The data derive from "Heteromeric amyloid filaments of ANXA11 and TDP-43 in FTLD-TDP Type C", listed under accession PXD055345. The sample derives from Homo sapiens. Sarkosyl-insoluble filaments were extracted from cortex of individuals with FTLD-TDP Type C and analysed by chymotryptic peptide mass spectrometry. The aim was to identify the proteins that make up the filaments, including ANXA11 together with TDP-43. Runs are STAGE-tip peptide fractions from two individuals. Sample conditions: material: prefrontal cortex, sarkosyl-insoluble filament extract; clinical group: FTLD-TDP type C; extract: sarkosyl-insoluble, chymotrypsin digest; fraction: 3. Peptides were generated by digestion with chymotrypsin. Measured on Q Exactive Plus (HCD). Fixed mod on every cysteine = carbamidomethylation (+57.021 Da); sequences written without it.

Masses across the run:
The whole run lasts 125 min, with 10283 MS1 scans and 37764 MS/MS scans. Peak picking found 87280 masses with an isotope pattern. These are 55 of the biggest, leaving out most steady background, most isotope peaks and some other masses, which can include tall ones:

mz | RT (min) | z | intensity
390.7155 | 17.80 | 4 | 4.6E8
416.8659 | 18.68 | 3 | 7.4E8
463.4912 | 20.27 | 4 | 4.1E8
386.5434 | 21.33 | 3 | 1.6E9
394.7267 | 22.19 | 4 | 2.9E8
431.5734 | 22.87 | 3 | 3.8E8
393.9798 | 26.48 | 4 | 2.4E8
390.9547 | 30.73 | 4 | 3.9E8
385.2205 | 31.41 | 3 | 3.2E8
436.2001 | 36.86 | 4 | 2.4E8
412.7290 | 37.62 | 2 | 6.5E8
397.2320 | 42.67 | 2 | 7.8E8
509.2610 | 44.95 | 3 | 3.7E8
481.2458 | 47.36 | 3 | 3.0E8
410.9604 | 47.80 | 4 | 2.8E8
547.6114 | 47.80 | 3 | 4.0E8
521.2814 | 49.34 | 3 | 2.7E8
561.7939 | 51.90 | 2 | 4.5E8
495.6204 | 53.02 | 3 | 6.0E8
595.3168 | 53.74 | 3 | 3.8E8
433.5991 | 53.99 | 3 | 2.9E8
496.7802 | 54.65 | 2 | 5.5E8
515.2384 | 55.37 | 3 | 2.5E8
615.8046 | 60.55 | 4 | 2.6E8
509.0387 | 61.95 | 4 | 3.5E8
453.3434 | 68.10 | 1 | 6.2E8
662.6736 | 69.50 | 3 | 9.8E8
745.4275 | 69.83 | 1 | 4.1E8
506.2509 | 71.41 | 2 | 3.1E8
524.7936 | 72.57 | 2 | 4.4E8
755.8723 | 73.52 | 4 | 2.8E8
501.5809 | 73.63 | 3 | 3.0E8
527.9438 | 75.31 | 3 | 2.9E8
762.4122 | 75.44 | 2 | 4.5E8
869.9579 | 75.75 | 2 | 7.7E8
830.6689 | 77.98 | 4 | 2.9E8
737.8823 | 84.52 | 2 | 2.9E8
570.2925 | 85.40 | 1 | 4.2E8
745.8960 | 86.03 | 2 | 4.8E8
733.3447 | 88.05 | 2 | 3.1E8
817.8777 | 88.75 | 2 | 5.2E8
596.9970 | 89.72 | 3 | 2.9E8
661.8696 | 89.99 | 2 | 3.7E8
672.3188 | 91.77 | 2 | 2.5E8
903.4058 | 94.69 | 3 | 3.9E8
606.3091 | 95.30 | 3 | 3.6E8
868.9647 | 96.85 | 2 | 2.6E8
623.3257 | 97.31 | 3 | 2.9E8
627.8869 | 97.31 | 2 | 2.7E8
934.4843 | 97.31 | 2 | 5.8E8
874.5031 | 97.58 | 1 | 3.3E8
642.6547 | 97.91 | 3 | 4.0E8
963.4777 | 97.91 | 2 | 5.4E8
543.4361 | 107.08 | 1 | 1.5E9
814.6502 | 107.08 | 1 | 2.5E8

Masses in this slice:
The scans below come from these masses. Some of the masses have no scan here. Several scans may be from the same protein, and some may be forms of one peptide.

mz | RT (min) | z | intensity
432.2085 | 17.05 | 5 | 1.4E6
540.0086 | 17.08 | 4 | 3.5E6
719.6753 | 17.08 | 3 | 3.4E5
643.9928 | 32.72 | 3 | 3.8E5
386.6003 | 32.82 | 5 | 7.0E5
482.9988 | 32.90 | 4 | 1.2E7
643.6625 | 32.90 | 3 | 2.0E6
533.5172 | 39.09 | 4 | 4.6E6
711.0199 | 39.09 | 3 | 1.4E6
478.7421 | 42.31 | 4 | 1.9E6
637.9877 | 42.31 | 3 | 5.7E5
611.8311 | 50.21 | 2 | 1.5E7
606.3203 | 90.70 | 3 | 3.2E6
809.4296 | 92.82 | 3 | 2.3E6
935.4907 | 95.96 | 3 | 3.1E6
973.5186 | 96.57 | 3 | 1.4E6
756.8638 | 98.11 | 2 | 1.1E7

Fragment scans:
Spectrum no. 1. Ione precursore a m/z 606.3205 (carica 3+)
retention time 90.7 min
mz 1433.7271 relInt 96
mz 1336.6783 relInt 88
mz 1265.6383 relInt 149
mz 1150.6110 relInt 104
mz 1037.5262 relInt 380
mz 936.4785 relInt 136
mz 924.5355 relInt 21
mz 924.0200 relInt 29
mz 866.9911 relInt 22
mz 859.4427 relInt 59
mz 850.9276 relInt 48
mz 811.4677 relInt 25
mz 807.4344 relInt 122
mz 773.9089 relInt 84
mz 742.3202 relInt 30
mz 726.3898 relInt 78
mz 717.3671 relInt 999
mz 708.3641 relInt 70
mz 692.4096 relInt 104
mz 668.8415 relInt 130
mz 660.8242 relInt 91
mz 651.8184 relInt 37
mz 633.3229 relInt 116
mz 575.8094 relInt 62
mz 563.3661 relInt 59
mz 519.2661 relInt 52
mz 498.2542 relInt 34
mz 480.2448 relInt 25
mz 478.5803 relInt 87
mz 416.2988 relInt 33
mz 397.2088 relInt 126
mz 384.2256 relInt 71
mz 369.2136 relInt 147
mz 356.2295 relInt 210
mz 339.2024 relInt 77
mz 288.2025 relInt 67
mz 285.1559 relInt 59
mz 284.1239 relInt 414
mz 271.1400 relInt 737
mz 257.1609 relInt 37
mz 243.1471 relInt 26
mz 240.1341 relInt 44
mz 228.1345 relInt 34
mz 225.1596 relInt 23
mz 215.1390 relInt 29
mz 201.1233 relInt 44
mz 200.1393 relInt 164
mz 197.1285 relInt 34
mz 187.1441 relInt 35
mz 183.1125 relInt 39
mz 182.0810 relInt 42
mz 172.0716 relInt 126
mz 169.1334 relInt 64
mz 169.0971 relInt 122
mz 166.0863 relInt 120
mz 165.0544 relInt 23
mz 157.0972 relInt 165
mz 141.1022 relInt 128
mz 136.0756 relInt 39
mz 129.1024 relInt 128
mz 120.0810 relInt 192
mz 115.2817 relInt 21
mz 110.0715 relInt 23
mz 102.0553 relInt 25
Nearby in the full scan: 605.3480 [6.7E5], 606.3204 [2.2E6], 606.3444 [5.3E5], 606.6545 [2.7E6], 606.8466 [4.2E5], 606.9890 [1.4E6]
What each peak is: y2 +RL = 288.2025 | y3 +K = 416.2988 | y4 +F = 563.3661 | y5 +E = 692.4096 | y6 +D = 807.4344 | y7 +E = 936.4785 | y8 +T = 1037.5262 | y8²⁺ = 519.2661 | y9 +I = 1150.6110 | y9²⁺ = 575.8094 | y10 +D = 1265.6383 | y10²⁺ = 633.3229 | y11 +A = 1336.6783 | y11²⁺ = 668.8415 | y12 +P = 1433.7271 | y12²⁺ = 717.3671 | y13²⁺ +L = 773.9089 | y15²⁺ +GN = 859.4427 | b2 +VG = 157.0972 | b3 +N = 271.1400 | b4 +L = 384.2256 | y3-NH3²⁺ = 200.1393 | y12-H2O²⁺ = 708.3641 | y15-NH3²⁺ = 850.9276 | a2 = 129.1024 | a3 = 243.1471 | a4 = 356.2295 | internal PA-CO = 141.1022 | internal PA = 169.0971 | internal GN = 172.0716 | internal IT-CO = 187.1441 | internal IT-H2O = 197.1285 | internal IT = 215.1390 | internal NL = 228.1345 | internal PAD = 284.1239 | internal GNL = 285.1559 | internal LPAD = 397.2088 | internal PADIT = 498.2542 | Imm-E = 102.0553 | Imm-F = 120.0810
Proposed sequence: VGNLPADITEDEFKRL (near certain)

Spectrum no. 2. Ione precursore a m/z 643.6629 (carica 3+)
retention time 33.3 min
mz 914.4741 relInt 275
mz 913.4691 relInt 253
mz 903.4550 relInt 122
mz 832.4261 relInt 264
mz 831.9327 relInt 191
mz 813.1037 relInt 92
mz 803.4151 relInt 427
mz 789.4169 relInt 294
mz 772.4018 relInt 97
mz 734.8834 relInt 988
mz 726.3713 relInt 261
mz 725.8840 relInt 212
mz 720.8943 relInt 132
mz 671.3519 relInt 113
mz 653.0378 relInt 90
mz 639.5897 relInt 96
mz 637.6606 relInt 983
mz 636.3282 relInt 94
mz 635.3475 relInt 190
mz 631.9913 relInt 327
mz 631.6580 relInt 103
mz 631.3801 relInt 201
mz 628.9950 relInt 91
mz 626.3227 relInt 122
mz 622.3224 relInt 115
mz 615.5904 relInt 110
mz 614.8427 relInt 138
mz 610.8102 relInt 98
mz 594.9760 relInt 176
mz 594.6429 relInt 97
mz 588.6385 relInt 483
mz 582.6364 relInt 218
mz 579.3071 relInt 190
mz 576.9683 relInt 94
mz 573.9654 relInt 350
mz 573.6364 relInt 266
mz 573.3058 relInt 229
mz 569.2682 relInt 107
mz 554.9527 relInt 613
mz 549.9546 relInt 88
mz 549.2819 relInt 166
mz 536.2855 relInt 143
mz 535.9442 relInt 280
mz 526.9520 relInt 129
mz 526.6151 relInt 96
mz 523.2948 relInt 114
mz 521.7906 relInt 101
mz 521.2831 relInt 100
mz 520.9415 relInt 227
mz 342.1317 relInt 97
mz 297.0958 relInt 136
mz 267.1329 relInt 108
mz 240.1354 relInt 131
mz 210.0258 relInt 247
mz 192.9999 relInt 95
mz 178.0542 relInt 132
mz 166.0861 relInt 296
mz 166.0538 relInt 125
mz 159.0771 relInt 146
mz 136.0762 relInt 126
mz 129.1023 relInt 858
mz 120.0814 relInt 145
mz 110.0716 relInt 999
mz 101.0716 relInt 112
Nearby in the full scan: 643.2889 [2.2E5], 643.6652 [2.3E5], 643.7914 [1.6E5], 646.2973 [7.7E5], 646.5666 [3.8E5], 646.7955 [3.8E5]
What each peak is: y1 +F = 166.0861 | y2 +T = 267.1329 | y10²⁺ = 579.3071 | b5 = 671.3519 | b6 +T = 772.4018 | b10²⁺ = 635.3475 | b12²⁺ +AQ = 734.8834 | b13²⁺ +H = 803.4151 | b14²⁺ +G = 831.9327 | b2-NH3 = 240.1354 | b10-H2O²⁺ = 626.3227 | b12-H2O²⁺ = 725.8840 | b12-NH3²⁺ = 726.3713 | a1 = 101.0716 | parent-H2O³⁺ = 637.6606 | Imm-H = 110.0716 | Imm-F = 120.0814
Proposed sequence: QKERETPPRFAQHGTF (very likely)

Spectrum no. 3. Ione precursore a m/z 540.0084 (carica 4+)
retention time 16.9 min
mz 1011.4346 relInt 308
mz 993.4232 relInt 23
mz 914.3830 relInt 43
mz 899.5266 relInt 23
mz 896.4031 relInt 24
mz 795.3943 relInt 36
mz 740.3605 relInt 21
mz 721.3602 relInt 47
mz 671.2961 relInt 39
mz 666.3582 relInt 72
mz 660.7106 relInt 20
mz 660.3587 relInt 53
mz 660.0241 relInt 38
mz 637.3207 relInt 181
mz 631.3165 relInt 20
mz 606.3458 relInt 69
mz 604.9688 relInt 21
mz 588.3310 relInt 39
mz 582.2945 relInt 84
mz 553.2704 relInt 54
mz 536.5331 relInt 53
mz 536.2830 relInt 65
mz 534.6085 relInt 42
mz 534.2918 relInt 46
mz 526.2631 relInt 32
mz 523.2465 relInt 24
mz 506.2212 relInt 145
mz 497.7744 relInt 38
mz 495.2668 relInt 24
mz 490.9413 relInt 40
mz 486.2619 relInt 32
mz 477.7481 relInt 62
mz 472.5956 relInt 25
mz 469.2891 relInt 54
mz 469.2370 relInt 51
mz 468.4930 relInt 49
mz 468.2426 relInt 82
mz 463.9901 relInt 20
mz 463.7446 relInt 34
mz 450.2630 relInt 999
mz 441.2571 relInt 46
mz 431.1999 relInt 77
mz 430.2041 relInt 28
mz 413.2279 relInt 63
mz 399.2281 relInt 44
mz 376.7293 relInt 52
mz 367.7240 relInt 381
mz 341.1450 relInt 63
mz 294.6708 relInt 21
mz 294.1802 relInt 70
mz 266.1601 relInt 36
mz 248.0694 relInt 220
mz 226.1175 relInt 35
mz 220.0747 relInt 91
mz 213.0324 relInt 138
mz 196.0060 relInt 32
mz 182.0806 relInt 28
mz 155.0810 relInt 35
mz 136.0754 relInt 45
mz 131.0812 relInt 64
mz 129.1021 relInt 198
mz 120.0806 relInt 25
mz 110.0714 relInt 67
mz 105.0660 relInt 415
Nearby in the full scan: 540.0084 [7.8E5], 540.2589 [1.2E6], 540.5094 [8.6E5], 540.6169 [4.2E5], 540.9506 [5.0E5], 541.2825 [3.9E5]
What each peak is: y2 +KF = 294.1802 | y7 = 899.5266 | y7²⁺ = 450.2630 | y13²⁺ = 721.3602 | y17³⁺ = 604.9688 | y18³⁺ +P = 637.3207 | b2 +SC = 248.0694 | y3-H2O = 413.2279 | y7-H2O²⁺ = 441.2571 | a2 = 220.0747 | internal PG = 155.0810 | internal PGA = 226.1175 | internal KH = 266.1601 | internal PGAD = 341.1450 | internal PGADK = 469.2370 | internal PRSK = 469.2891 | internal PGADKG = 526.2631 | internal PRSKH = 606.3458 | Imm-H = 110.0714 | Imm-F = 120.0806
Proposed sequence: SCPGADKGPASDDPRSKHKF (very likely)

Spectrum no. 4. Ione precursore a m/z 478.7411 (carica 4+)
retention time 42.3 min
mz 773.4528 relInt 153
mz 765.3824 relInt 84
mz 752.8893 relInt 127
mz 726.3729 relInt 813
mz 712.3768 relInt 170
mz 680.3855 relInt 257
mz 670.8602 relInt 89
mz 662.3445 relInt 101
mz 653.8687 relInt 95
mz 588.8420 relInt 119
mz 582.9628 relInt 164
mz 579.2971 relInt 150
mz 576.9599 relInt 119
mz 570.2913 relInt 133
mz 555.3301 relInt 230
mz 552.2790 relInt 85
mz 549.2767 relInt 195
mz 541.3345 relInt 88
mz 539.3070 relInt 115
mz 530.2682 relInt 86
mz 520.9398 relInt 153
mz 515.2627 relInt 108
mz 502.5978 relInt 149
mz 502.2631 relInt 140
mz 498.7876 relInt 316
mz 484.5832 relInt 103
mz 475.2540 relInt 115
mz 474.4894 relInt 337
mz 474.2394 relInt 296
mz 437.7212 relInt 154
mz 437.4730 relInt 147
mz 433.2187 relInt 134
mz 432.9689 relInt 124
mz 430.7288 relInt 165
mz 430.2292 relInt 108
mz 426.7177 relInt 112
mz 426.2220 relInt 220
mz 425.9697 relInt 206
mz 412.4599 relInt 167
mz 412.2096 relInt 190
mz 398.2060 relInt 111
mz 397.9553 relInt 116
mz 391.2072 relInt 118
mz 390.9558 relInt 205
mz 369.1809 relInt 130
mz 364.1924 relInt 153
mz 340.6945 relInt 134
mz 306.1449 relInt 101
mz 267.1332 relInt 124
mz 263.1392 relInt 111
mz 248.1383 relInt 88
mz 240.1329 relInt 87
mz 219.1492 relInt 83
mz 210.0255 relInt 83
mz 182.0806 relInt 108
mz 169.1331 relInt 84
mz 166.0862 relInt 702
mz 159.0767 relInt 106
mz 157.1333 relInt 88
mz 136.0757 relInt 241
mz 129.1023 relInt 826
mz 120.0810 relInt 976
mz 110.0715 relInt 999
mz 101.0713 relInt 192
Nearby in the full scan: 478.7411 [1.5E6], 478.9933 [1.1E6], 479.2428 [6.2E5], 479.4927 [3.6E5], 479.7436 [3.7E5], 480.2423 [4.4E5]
Compared with scan 2, this peptide measures about 17.03 Da lighter. Recurring here: scan 2's y1, y2 and y10²⁺. Moved by the same mass, divided by the ion's charge: scan 2's b12²⁺ to 726.3729.
What each peak is: y1 +F = 166.0862 | y2 +T = 267.1332 | y10²⁺ = 579.2971 | y13³⁺ +RET = 515.2627 | b2 +[Gln->pyro-Glu]-QK = 240.1329 | b3 +E = 369.1809 | b4²⁺ +R = 263.1392 | b7²⁺ +ETP = 426.7177 | b11²⁺ = 662.3445 | b12²⁺ +Q = 726.3729 | b12³⁺ = 484.5832 | b13³⁺ +H = 530.2682 | b14³⁺ +G = 549.2767 | b15³⁺ +T = 582.9628 | y3-H2O = 306.1449 | y10-H2O²⁺ = 570.2913 | parent-H2O⁴⁺ = 474.2394 | parent-NH3⁴⁺ = 474.4894 | internal GT = 159.0767 | Imm-Q = 101.0713 | Imm-H = 110.0715 | Imm-F = 120.0810
Proposed sequence: [Gln->pyro-Glu]-QKERETPPRFAQHGTF (near certain)

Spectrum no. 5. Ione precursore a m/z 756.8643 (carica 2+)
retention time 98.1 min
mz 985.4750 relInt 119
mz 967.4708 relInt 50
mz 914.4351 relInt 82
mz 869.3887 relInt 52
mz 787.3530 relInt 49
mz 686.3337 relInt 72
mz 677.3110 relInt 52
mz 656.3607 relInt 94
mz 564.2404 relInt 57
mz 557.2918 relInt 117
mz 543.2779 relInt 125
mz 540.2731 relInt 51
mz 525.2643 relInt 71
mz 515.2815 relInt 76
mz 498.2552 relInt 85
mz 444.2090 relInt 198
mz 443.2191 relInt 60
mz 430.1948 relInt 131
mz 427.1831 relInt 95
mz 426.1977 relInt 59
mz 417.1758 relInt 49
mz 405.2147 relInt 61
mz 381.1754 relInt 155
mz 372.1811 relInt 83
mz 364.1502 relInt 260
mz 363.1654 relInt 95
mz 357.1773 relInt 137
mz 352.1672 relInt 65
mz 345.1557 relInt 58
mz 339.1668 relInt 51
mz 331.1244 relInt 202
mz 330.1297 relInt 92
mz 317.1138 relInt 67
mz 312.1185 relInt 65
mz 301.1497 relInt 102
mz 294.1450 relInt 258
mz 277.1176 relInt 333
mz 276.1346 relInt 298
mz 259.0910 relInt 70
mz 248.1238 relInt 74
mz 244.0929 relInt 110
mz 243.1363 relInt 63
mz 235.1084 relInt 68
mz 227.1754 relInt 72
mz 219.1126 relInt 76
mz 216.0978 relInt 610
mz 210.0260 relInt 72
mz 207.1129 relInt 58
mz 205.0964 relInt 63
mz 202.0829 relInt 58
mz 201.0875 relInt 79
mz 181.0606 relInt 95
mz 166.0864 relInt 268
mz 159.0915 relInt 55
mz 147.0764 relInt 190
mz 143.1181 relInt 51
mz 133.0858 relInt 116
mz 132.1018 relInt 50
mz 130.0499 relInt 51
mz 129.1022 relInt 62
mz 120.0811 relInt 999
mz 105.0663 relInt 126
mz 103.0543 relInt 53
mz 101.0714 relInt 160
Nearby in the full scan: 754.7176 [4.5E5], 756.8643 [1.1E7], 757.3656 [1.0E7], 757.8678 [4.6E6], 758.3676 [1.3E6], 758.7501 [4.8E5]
What each peak is: y1 +F = 166.0864 | y2 +Q = 294.1450 | y3 +S = 381.1754 | b3 +VSN = 301.1497 | b4 +E = 430.1948 | b5 +L = 543.2779 | b6 +L = 656.3607 | b8 +EE = 914.4351 | b9 +A = 985.4750 | y2-H2O = 276.1346 | y2-NH3 = 277.1176 | y3-H2O = 363.1654 | y3-NH3 = 364.1502 | b5-H2O = 525.2643 | b9-H2O = 967.4708 | a5 = 515.2815 | internal EEA-H2O = 312.1185 | internal EEA = 330.1297 | internal SNE = 331.1244 | internal NEL-H2O = 339.1668 | internal NEL = 357.1773 | internal SNEL = 444.2090 | Imm-Q = 101.0714 | Imm-F = 120.0811
Proposed sequence: VSNELLEEAFSQF (near certain)

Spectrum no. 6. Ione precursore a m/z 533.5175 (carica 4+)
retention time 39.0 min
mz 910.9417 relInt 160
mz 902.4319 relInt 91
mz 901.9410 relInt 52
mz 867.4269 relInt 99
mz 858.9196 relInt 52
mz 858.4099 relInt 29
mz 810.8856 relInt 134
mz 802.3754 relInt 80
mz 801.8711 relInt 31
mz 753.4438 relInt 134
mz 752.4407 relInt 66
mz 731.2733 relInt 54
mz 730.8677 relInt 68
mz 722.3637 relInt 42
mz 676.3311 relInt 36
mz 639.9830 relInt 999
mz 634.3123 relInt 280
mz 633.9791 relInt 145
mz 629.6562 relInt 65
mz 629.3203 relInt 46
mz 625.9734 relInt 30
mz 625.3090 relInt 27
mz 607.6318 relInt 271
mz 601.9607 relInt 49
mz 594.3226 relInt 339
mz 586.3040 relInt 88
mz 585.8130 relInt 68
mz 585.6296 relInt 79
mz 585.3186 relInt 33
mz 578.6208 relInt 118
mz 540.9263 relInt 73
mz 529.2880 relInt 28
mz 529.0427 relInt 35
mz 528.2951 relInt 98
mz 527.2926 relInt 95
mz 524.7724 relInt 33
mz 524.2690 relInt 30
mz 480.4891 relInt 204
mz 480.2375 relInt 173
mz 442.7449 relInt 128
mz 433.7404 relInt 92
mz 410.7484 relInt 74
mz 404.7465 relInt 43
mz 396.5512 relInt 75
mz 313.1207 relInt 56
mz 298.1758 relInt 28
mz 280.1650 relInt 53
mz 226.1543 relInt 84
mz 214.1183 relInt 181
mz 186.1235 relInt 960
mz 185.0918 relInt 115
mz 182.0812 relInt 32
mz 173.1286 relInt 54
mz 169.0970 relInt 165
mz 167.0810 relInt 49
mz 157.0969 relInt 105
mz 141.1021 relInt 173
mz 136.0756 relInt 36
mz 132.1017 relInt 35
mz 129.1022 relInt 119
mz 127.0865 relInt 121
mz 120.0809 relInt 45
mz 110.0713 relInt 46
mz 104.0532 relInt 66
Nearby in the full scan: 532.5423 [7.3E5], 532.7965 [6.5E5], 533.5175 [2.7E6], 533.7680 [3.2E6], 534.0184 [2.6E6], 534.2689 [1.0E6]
What each peak is: y1 +Y = 182.0812 | y6²⁺ = 410.7484 | y9²⁺ +HTE = 594.3226 | y9³⁺ = 396.5512 | y12²⁺ +GTD = 730.8677 | y13²⁺ +C = 810.8856 | y13³⁺ = 540.9263 | y14²⁺ +L = 867.4269 | y14³⁺ = 578.6208 | y15²⁺ +S = 910.9417 | y15³⁺ = 607.6318 | y16³⁺ +P = 639.9830 | y16⁴⁺ = 480.2375 | b2 +NV = 214.1183 | y9-H2O²⁺ = 585.3186 | y9-NH3²⁺ = 585.8130 | y12-NH3²⁺ = 722.3637 | y13-NH3²⁺ = 802.3754 | y14-NH3²⁺ = 858.9196 | y15-H2O²⁺ = 901.9410 | y15-NH3²⁺ = 902.4319 | a2 = 186.1235 | internal PS-CO = 157.0969 | internal PS-H2O = 167.0810 | internal PS = 185.0918 | internal PSL-H2O = 280.1650 | internal PSL = 298.1758 | Imm-H = 110.0713 | Imm-Y = 136.0756 | y16⁴⁺ M+1 = 480.4891
Proposed sequence: NVPSLCGTDHTERRGRIY (very likely)

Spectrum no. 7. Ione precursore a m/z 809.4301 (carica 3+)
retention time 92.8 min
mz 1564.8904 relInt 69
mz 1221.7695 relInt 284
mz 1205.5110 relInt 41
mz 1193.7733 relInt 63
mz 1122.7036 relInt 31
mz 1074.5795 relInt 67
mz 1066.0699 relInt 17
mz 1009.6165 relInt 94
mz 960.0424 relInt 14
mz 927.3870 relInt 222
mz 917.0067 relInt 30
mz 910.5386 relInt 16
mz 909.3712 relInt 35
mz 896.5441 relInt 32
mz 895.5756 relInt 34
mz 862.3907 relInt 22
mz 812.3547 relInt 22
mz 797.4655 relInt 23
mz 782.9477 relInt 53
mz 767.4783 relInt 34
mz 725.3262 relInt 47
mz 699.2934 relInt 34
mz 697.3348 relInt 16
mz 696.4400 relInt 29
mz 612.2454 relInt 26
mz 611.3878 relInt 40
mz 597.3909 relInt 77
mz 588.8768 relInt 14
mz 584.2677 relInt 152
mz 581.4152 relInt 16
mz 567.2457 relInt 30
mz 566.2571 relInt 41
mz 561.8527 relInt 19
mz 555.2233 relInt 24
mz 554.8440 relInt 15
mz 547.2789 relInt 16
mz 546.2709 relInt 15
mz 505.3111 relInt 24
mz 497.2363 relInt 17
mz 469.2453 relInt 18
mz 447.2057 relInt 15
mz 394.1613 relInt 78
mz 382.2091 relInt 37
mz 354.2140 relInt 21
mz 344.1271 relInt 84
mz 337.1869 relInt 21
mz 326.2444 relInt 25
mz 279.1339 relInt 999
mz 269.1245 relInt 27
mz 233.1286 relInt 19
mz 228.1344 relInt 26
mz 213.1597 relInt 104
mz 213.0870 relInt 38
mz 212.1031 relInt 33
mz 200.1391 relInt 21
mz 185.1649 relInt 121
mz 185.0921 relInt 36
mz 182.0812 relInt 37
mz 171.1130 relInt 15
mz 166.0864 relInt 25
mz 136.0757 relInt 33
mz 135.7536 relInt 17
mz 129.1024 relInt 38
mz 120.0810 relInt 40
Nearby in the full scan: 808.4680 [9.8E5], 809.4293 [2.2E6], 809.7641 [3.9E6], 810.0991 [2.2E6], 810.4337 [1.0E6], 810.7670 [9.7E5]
What each peak is: y1 +Y = 182.0812 | y2 +P = 279.1339 | y3 +D = 394.1613 | y8 = 862.3907 | y11 +PMD = 1205.5110 | b2 +IV = 213.1597 | b3 +L = 326.2444 | b5 +VR = 581.4152 | b6 +D = 696.4400 | b7 +A = 767.4783 | b8 +K = 895.5756 | b9 +N = 1009.6165 | b9²⁺ = 505.3111 | b10 +L = 1122.7036 | b10²⁺ = 561.8527 | b11 +V = 1221.7695 | b11²⁺ = 611.3878 | b14 +PMD = 1564.8904 | b14²⁺ = 782.9477 | b17²⁺ +PNG = 917.0067 | b20²⁺ +LSD = 1074.5795 | b20-NH3²⁺ = 1066.0699 | a2 = 185.1649 | a11 = 1193.7733 | internal GL = 171.1130 | internal DP-CO = 185.0921 | internal AK = 200.1391 | internal PN = 212.1031 | internal DP = 213.0870 | internal NL = 228.1344 | internal PNG = 269.1245 | internal PMD = 344.1271 | internal PNGL = 382.2091 | internal PMDPN = 555.2233 | internal PNGLSD = 584.2677 | internal PMDPNG = 612.2454 | Imm-Y = 136.0757
Proposed sequence: IVLVRDAKNLVPMDPNGLSDPY (near certain)

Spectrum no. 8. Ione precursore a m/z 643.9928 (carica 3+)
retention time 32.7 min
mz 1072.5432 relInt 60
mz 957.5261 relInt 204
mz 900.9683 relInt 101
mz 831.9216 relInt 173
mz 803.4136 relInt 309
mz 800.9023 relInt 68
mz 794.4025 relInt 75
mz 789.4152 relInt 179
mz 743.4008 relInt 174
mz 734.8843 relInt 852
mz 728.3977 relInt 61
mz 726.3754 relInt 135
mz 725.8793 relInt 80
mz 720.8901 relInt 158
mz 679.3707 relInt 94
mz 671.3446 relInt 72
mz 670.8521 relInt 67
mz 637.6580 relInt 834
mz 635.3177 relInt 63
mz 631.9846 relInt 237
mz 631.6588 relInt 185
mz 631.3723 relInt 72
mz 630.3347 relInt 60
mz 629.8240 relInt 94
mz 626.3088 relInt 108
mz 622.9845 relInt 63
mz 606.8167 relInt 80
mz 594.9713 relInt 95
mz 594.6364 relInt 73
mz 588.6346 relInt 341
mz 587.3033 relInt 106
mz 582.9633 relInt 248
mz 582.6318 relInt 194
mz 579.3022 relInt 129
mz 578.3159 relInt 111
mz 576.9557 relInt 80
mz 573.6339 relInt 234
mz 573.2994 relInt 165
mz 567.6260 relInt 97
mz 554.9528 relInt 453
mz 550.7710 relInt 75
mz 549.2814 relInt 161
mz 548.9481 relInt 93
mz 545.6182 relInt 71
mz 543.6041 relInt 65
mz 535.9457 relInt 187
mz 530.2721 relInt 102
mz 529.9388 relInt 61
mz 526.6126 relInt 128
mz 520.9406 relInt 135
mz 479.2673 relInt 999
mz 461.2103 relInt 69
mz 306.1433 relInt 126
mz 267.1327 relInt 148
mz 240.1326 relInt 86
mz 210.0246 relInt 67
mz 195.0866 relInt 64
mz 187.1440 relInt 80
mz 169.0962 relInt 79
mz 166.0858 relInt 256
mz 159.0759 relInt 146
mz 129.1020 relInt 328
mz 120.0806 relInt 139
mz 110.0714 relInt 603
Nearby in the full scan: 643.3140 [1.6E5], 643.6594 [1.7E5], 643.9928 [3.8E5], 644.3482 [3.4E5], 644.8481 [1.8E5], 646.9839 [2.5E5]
What each peak is: y1 +F = 166.0858 | y2 +T = 267.1327 | y4 +HG = 461.2103 | y10²⁺ = 579.3022 | y11²⁺ +T = 629.8240 | y15²⁺ = 900.9683 | b5 = 671.3446 | b11²⁺ = 670.8521 | b12²⁺ +Q = 734.8843 | b13²⁺ +H = 803.4136 | b14²⁺ +G = 831.9216 | y3-H2O = 306.1433 | b2-NH3 = 240.1326 | b2-H2O²⁺ = 120.0806 | b12-H2O²⁺ = 725.8793 | b12-NH3²⁺ = 726.3754 | b13-H2O²⁺ = 794.4025 | parent-H2O³⁺ = 637.6580 | Imm-H = 110.0714
Proposed sequence: QKERETPPRFAQHGTF as its M+1 isotope (very likely)

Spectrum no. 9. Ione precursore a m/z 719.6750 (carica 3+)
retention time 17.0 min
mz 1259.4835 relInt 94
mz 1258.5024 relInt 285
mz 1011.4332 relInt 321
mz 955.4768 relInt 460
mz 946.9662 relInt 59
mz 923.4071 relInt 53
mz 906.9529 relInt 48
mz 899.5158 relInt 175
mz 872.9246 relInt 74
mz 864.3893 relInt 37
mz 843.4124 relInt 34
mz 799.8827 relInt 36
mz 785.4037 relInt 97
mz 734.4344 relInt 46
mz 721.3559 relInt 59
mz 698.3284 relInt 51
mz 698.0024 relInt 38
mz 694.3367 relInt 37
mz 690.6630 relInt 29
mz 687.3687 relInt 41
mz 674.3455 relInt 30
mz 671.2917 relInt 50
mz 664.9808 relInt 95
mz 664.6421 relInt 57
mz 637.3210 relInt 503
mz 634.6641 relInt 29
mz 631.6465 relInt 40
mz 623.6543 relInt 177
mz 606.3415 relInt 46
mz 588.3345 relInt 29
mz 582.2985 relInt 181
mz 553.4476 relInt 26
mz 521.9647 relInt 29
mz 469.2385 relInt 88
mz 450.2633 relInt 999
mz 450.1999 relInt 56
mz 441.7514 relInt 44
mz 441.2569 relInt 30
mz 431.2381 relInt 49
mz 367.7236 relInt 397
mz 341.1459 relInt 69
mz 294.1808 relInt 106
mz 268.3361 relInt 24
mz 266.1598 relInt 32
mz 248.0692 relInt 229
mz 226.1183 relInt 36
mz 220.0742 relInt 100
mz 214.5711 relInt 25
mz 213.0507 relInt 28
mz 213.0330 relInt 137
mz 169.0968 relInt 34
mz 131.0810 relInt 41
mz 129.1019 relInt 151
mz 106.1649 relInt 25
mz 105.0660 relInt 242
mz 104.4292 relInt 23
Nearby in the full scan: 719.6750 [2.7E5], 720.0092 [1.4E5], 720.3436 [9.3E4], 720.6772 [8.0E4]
The same neutral mass as scan 3, in a different charge state and at about the same time. Recurring here: that scan's b2, y2, y7, y7²⁺, y13²⁺ and y18³⁺.
What each peak is: y2 +KF = 294.1808 | y3 +H = 431.2381 | y7 = 899.5158 | y7²⁺ = 450.2633 | y13²⁺ = 721.3559 | y14²⁺ +K = 785.4037 | y17²⁺ +GAD = 906.9529 | y18²⁺ +P = 955.4768 | y18³⁺ = 637.3210 | y19³⁺ +C = 690.6630 | b2 +SC = 248.0692 | b13 = 1258.5024 | y7-H2O²⁺ = 441.2569 | y7-NH3²⁺ = 441.7514 | y18-NH3²⁺ = 946.9662 | b10-H2O = 923.4071 | a2 = 220.0742 | internal PA = 169.0968 | internal PGA = 226.1183 | internal KH = 266.1598 | internal PGAD = 341.1459 | internal PGADK = 469.2385 | internal PRSKH = 606.3415
Proposed sequence: SCPGADKGPASDDPRSKHKF (very likely)

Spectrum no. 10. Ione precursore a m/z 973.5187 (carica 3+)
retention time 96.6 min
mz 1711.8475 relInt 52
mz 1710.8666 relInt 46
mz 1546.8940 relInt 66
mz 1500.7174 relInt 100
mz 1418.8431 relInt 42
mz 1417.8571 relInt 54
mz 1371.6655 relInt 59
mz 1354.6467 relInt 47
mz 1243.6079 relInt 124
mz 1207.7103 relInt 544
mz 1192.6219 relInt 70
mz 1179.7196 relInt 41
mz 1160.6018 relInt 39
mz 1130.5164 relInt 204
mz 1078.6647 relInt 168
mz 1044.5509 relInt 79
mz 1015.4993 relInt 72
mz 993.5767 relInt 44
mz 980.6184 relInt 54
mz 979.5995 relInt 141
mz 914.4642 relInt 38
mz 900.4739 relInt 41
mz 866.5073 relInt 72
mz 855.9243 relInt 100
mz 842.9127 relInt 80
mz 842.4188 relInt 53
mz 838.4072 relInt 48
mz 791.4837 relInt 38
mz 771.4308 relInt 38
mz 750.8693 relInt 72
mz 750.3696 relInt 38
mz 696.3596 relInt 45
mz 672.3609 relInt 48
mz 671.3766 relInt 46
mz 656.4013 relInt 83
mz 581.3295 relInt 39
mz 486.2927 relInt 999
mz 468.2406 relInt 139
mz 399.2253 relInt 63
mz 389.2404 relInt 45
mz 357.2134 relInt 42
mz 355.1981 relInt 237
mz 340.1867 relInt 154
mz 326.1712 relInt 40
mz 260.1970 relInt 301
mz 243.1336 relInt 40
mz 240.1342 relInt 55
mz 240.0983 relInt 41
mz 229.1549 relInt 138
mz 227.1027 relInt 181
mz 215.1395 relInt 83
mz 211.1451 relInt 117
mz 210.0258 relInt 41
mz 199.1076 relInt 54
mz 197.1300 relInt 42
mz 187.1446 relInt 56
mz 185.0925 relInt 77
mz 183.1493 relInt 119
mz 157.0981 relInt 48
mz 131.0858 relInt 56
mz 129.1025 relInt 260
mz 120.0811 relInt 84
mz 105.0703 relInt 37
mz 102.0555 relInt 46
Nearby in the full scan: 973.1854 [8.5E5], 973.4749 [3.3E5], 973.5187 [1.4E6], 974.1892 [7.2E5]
What each peak is: y2 +KL = 260.1970 | y3 +E = 389.2404 | y4 +P = 486.2927 | y6 +GL = 656.4013 | y7 +D = 771.4308 | y8 +E = 900.4739 | y9 +D = 1015.4993 | y10 +D = 1130.5164 | y11 +L = 1243.6079 | y12 +Q = 1371.6655 | y13 +E = 1500.7174 | y13²⁺ = 750.8693 | y15 +PL = 1710.8666 | y15²⁺ = 855.9243 | b2 +LT = 215.1395 | b8 = 866.5073 | b9 +I = 979.5995 | b10 +V = 1078.6647 | b11 +E = 1207.7103 | b13 +PL = 1417.8571 | b14 +E = 1546.8940 | y12-NH3 = 1354.6467 | b2-H2O = 197.1300 | b4-H2O = 399.2253 | a2 = 187.1446 | a11 = 1179.7196 | internal PL-CO = 183.1493 | internal TP = 199.1076 | internal PL = 211.1451 | internal EP = 227.1027 | internal LE = 243.1336 | internal VEP = 326.1712 | internal EPL = 340.1867 | internal PEK = 355.1981 | internal PLEQL = 581.3295 | internal PLEQLD = 696.3596 | Imm-E = 102.0555
Proposed sequence: LTTTPRPVIVEPLEQLDDEDGLPEKL as its M+1 isotope (near certain)

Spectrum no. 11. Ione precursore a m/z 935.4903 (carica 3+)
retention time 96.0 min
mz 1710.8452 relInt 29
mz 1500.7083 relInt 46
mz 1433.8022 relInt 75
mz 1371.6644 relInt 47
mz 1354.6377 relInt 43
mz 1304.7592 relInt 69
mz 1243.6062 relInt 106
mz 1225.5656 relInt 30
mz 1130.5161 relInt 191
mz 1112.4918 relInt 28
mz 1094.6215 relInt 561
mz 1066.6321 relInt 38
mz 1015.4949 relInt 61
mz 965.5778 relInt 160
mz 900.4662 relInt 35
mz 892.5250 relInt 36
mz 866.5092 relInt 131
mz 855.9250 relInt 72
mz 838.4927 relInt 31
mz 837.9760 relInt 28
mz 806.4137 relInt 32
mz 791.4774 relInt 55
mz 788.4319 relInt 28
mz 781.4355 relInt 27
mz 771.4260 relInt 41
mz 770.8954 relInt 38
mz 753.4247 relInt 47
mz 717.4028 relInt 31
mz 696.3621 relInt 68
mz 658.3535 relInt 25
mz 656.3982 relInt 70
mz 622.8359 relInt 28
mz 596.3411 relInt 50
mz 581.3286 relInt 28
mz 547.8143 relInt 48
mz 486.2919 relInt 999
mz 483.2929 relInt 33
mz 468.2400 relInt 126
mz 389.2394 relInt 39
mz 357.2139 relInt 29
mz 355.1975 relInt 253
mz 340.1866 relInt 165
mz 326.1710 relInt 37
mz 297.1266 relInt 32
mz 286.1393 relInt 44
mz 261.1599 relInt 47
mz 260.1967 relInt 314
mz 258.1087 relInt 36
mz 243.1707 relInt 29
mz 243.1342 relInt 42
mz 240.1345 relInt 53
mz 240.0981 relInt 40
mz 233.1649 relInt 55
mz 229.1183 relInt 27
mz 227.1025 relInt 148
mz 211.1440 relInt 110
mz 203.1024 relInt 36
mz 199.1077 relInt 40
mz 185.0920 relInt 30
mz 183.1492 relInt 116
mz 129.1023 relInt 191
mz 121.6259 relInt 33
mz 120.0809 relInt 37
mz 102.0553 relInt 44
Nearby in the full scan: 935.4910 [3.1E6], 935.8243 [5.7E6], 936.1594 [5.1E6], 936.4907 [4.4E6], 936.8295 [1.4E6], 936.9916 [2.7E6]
What each peak is: y2 +KL = 260.1967 | y3 +E = 389.2394 | y4 +P = 486.2919 | y6 +GL = 656.3982 | y7 +D = 771.4260 | y8 +E = 900.4662 | y9 +D = 1015.4949 | y10 +D = 1130.5161 | y11 +L = 1243.6062 | y12 +Q = 1371.6644 | y13 +E = 1500.7083 | y15 +PL = 1710.8452 | y15²⁺ = 855.9250 | b2 +TT = 203.1024 | b7 = 753.4247 | b8 +I = 866.5092 | b9 +V = 965.5778 | b9²⁺ = 483.2929 | b10 +E = 1094.6215 | b10²⁺ = 547.8143 | b11²⁺ +P = 596.3411 | b12 +L = 1304.7592 | b13 +E = 1433.8022 | b13²⁺ = 717.4028 | b14²⁺ +Q = 781.4355 | b15²⁺ +L = 837.9760 | y2-NH3 = 243.1707 | y12-NH3 = 1354.6377 | b2-H2O = 185.0920 | b3-H2O = 286.1393 | a10 = 1066.6321 | internal PL-CO = 183.1492 | internal TP = 199.1077 | internal PL = 211.1440 | internal EP = 227.1025 | internal VE = 229.1183 | internal EQ-H2O = 240.0981 | internal LE = 243.1342 | internal EQ = 258.1087 | internal VEP = 326.1710 | internal EPL = 340.1866 | internal PEK = 355.1975 | internal PLEQL = 581.3286 | Imm-E = 102.0553
Proposed sequence: TTTPRPVIVEPLEQLDDEDGLPEKL (near certain)

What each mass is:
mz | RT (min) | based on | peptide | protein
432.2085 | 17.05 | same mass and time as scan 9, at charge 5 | SCPGADKGPASDDPRSKHKF | PRKCB
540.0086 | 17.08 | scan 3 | SCPGADKGPASDDPRSKHKF | PRKCB
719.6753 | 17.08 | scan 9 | SCPGADKGPASDDPRSKHKF | PRKCB
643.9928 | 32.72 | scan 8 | QKERETPPRFAQHGTF as its M+1 isotope | SFPQ
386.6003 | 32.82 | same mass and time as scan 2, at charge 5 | QKERETPPRFAQHGTF | SFPQ
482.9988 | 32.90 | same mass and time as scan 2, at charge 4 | QKERETPPRFAQHGTF | SFPQ
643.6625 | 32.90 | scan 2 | QKERETPPRFAQHGTF | SFPQ
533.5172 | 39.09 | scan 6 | NVPSLCGTDHTERRGRIY | PRKCB
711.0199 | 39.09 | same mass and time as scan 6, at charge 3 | NVPSLCGTDHTERRGRIY | PRKCB
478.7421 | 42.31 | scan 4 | [Gln->pyro-Glu]-QKERETPPRFAQHGTF | SFPQ
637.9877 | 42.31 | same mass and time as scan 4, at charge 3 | [Gln->pyro-Glu]-QKERETPPRFAQHGTF | SFPQ
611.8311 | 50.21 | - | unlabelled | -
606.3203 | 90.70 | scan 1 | VGNLPADITEDEFKRL | SFPQ
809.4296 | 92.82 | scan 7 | IVLVRDAKNLVPMDPNGLSDPY | PRKCB
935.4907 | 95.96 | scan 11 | TTTPRPVIVEPLEQLDDEDGLPEKL | SFPQ
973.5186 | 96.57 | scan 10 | LTTTPRPVIVEPLEQLDDEDGLPEKL as its M+1 isotope | SFPQ
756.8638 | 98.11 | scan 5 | VSNELLEEAFSQF | SFPQ

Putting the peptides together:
- Scans 1, 2, 4, 5, 8, 10 and 11: 5 peptides of Splicing factor, proline- and glutamine-rich (SFPQ, P23246). These scans cover residues 301-316, 382-394, 438-463 and 471-486 of its 707 residues.
- Scans 3, 6, 7 and 9: 3 peptides of Protein kinase C beta type (PRKCB, P05771). These scans cover residues 85-104, 146-163 and 174-195 of its 671 residues.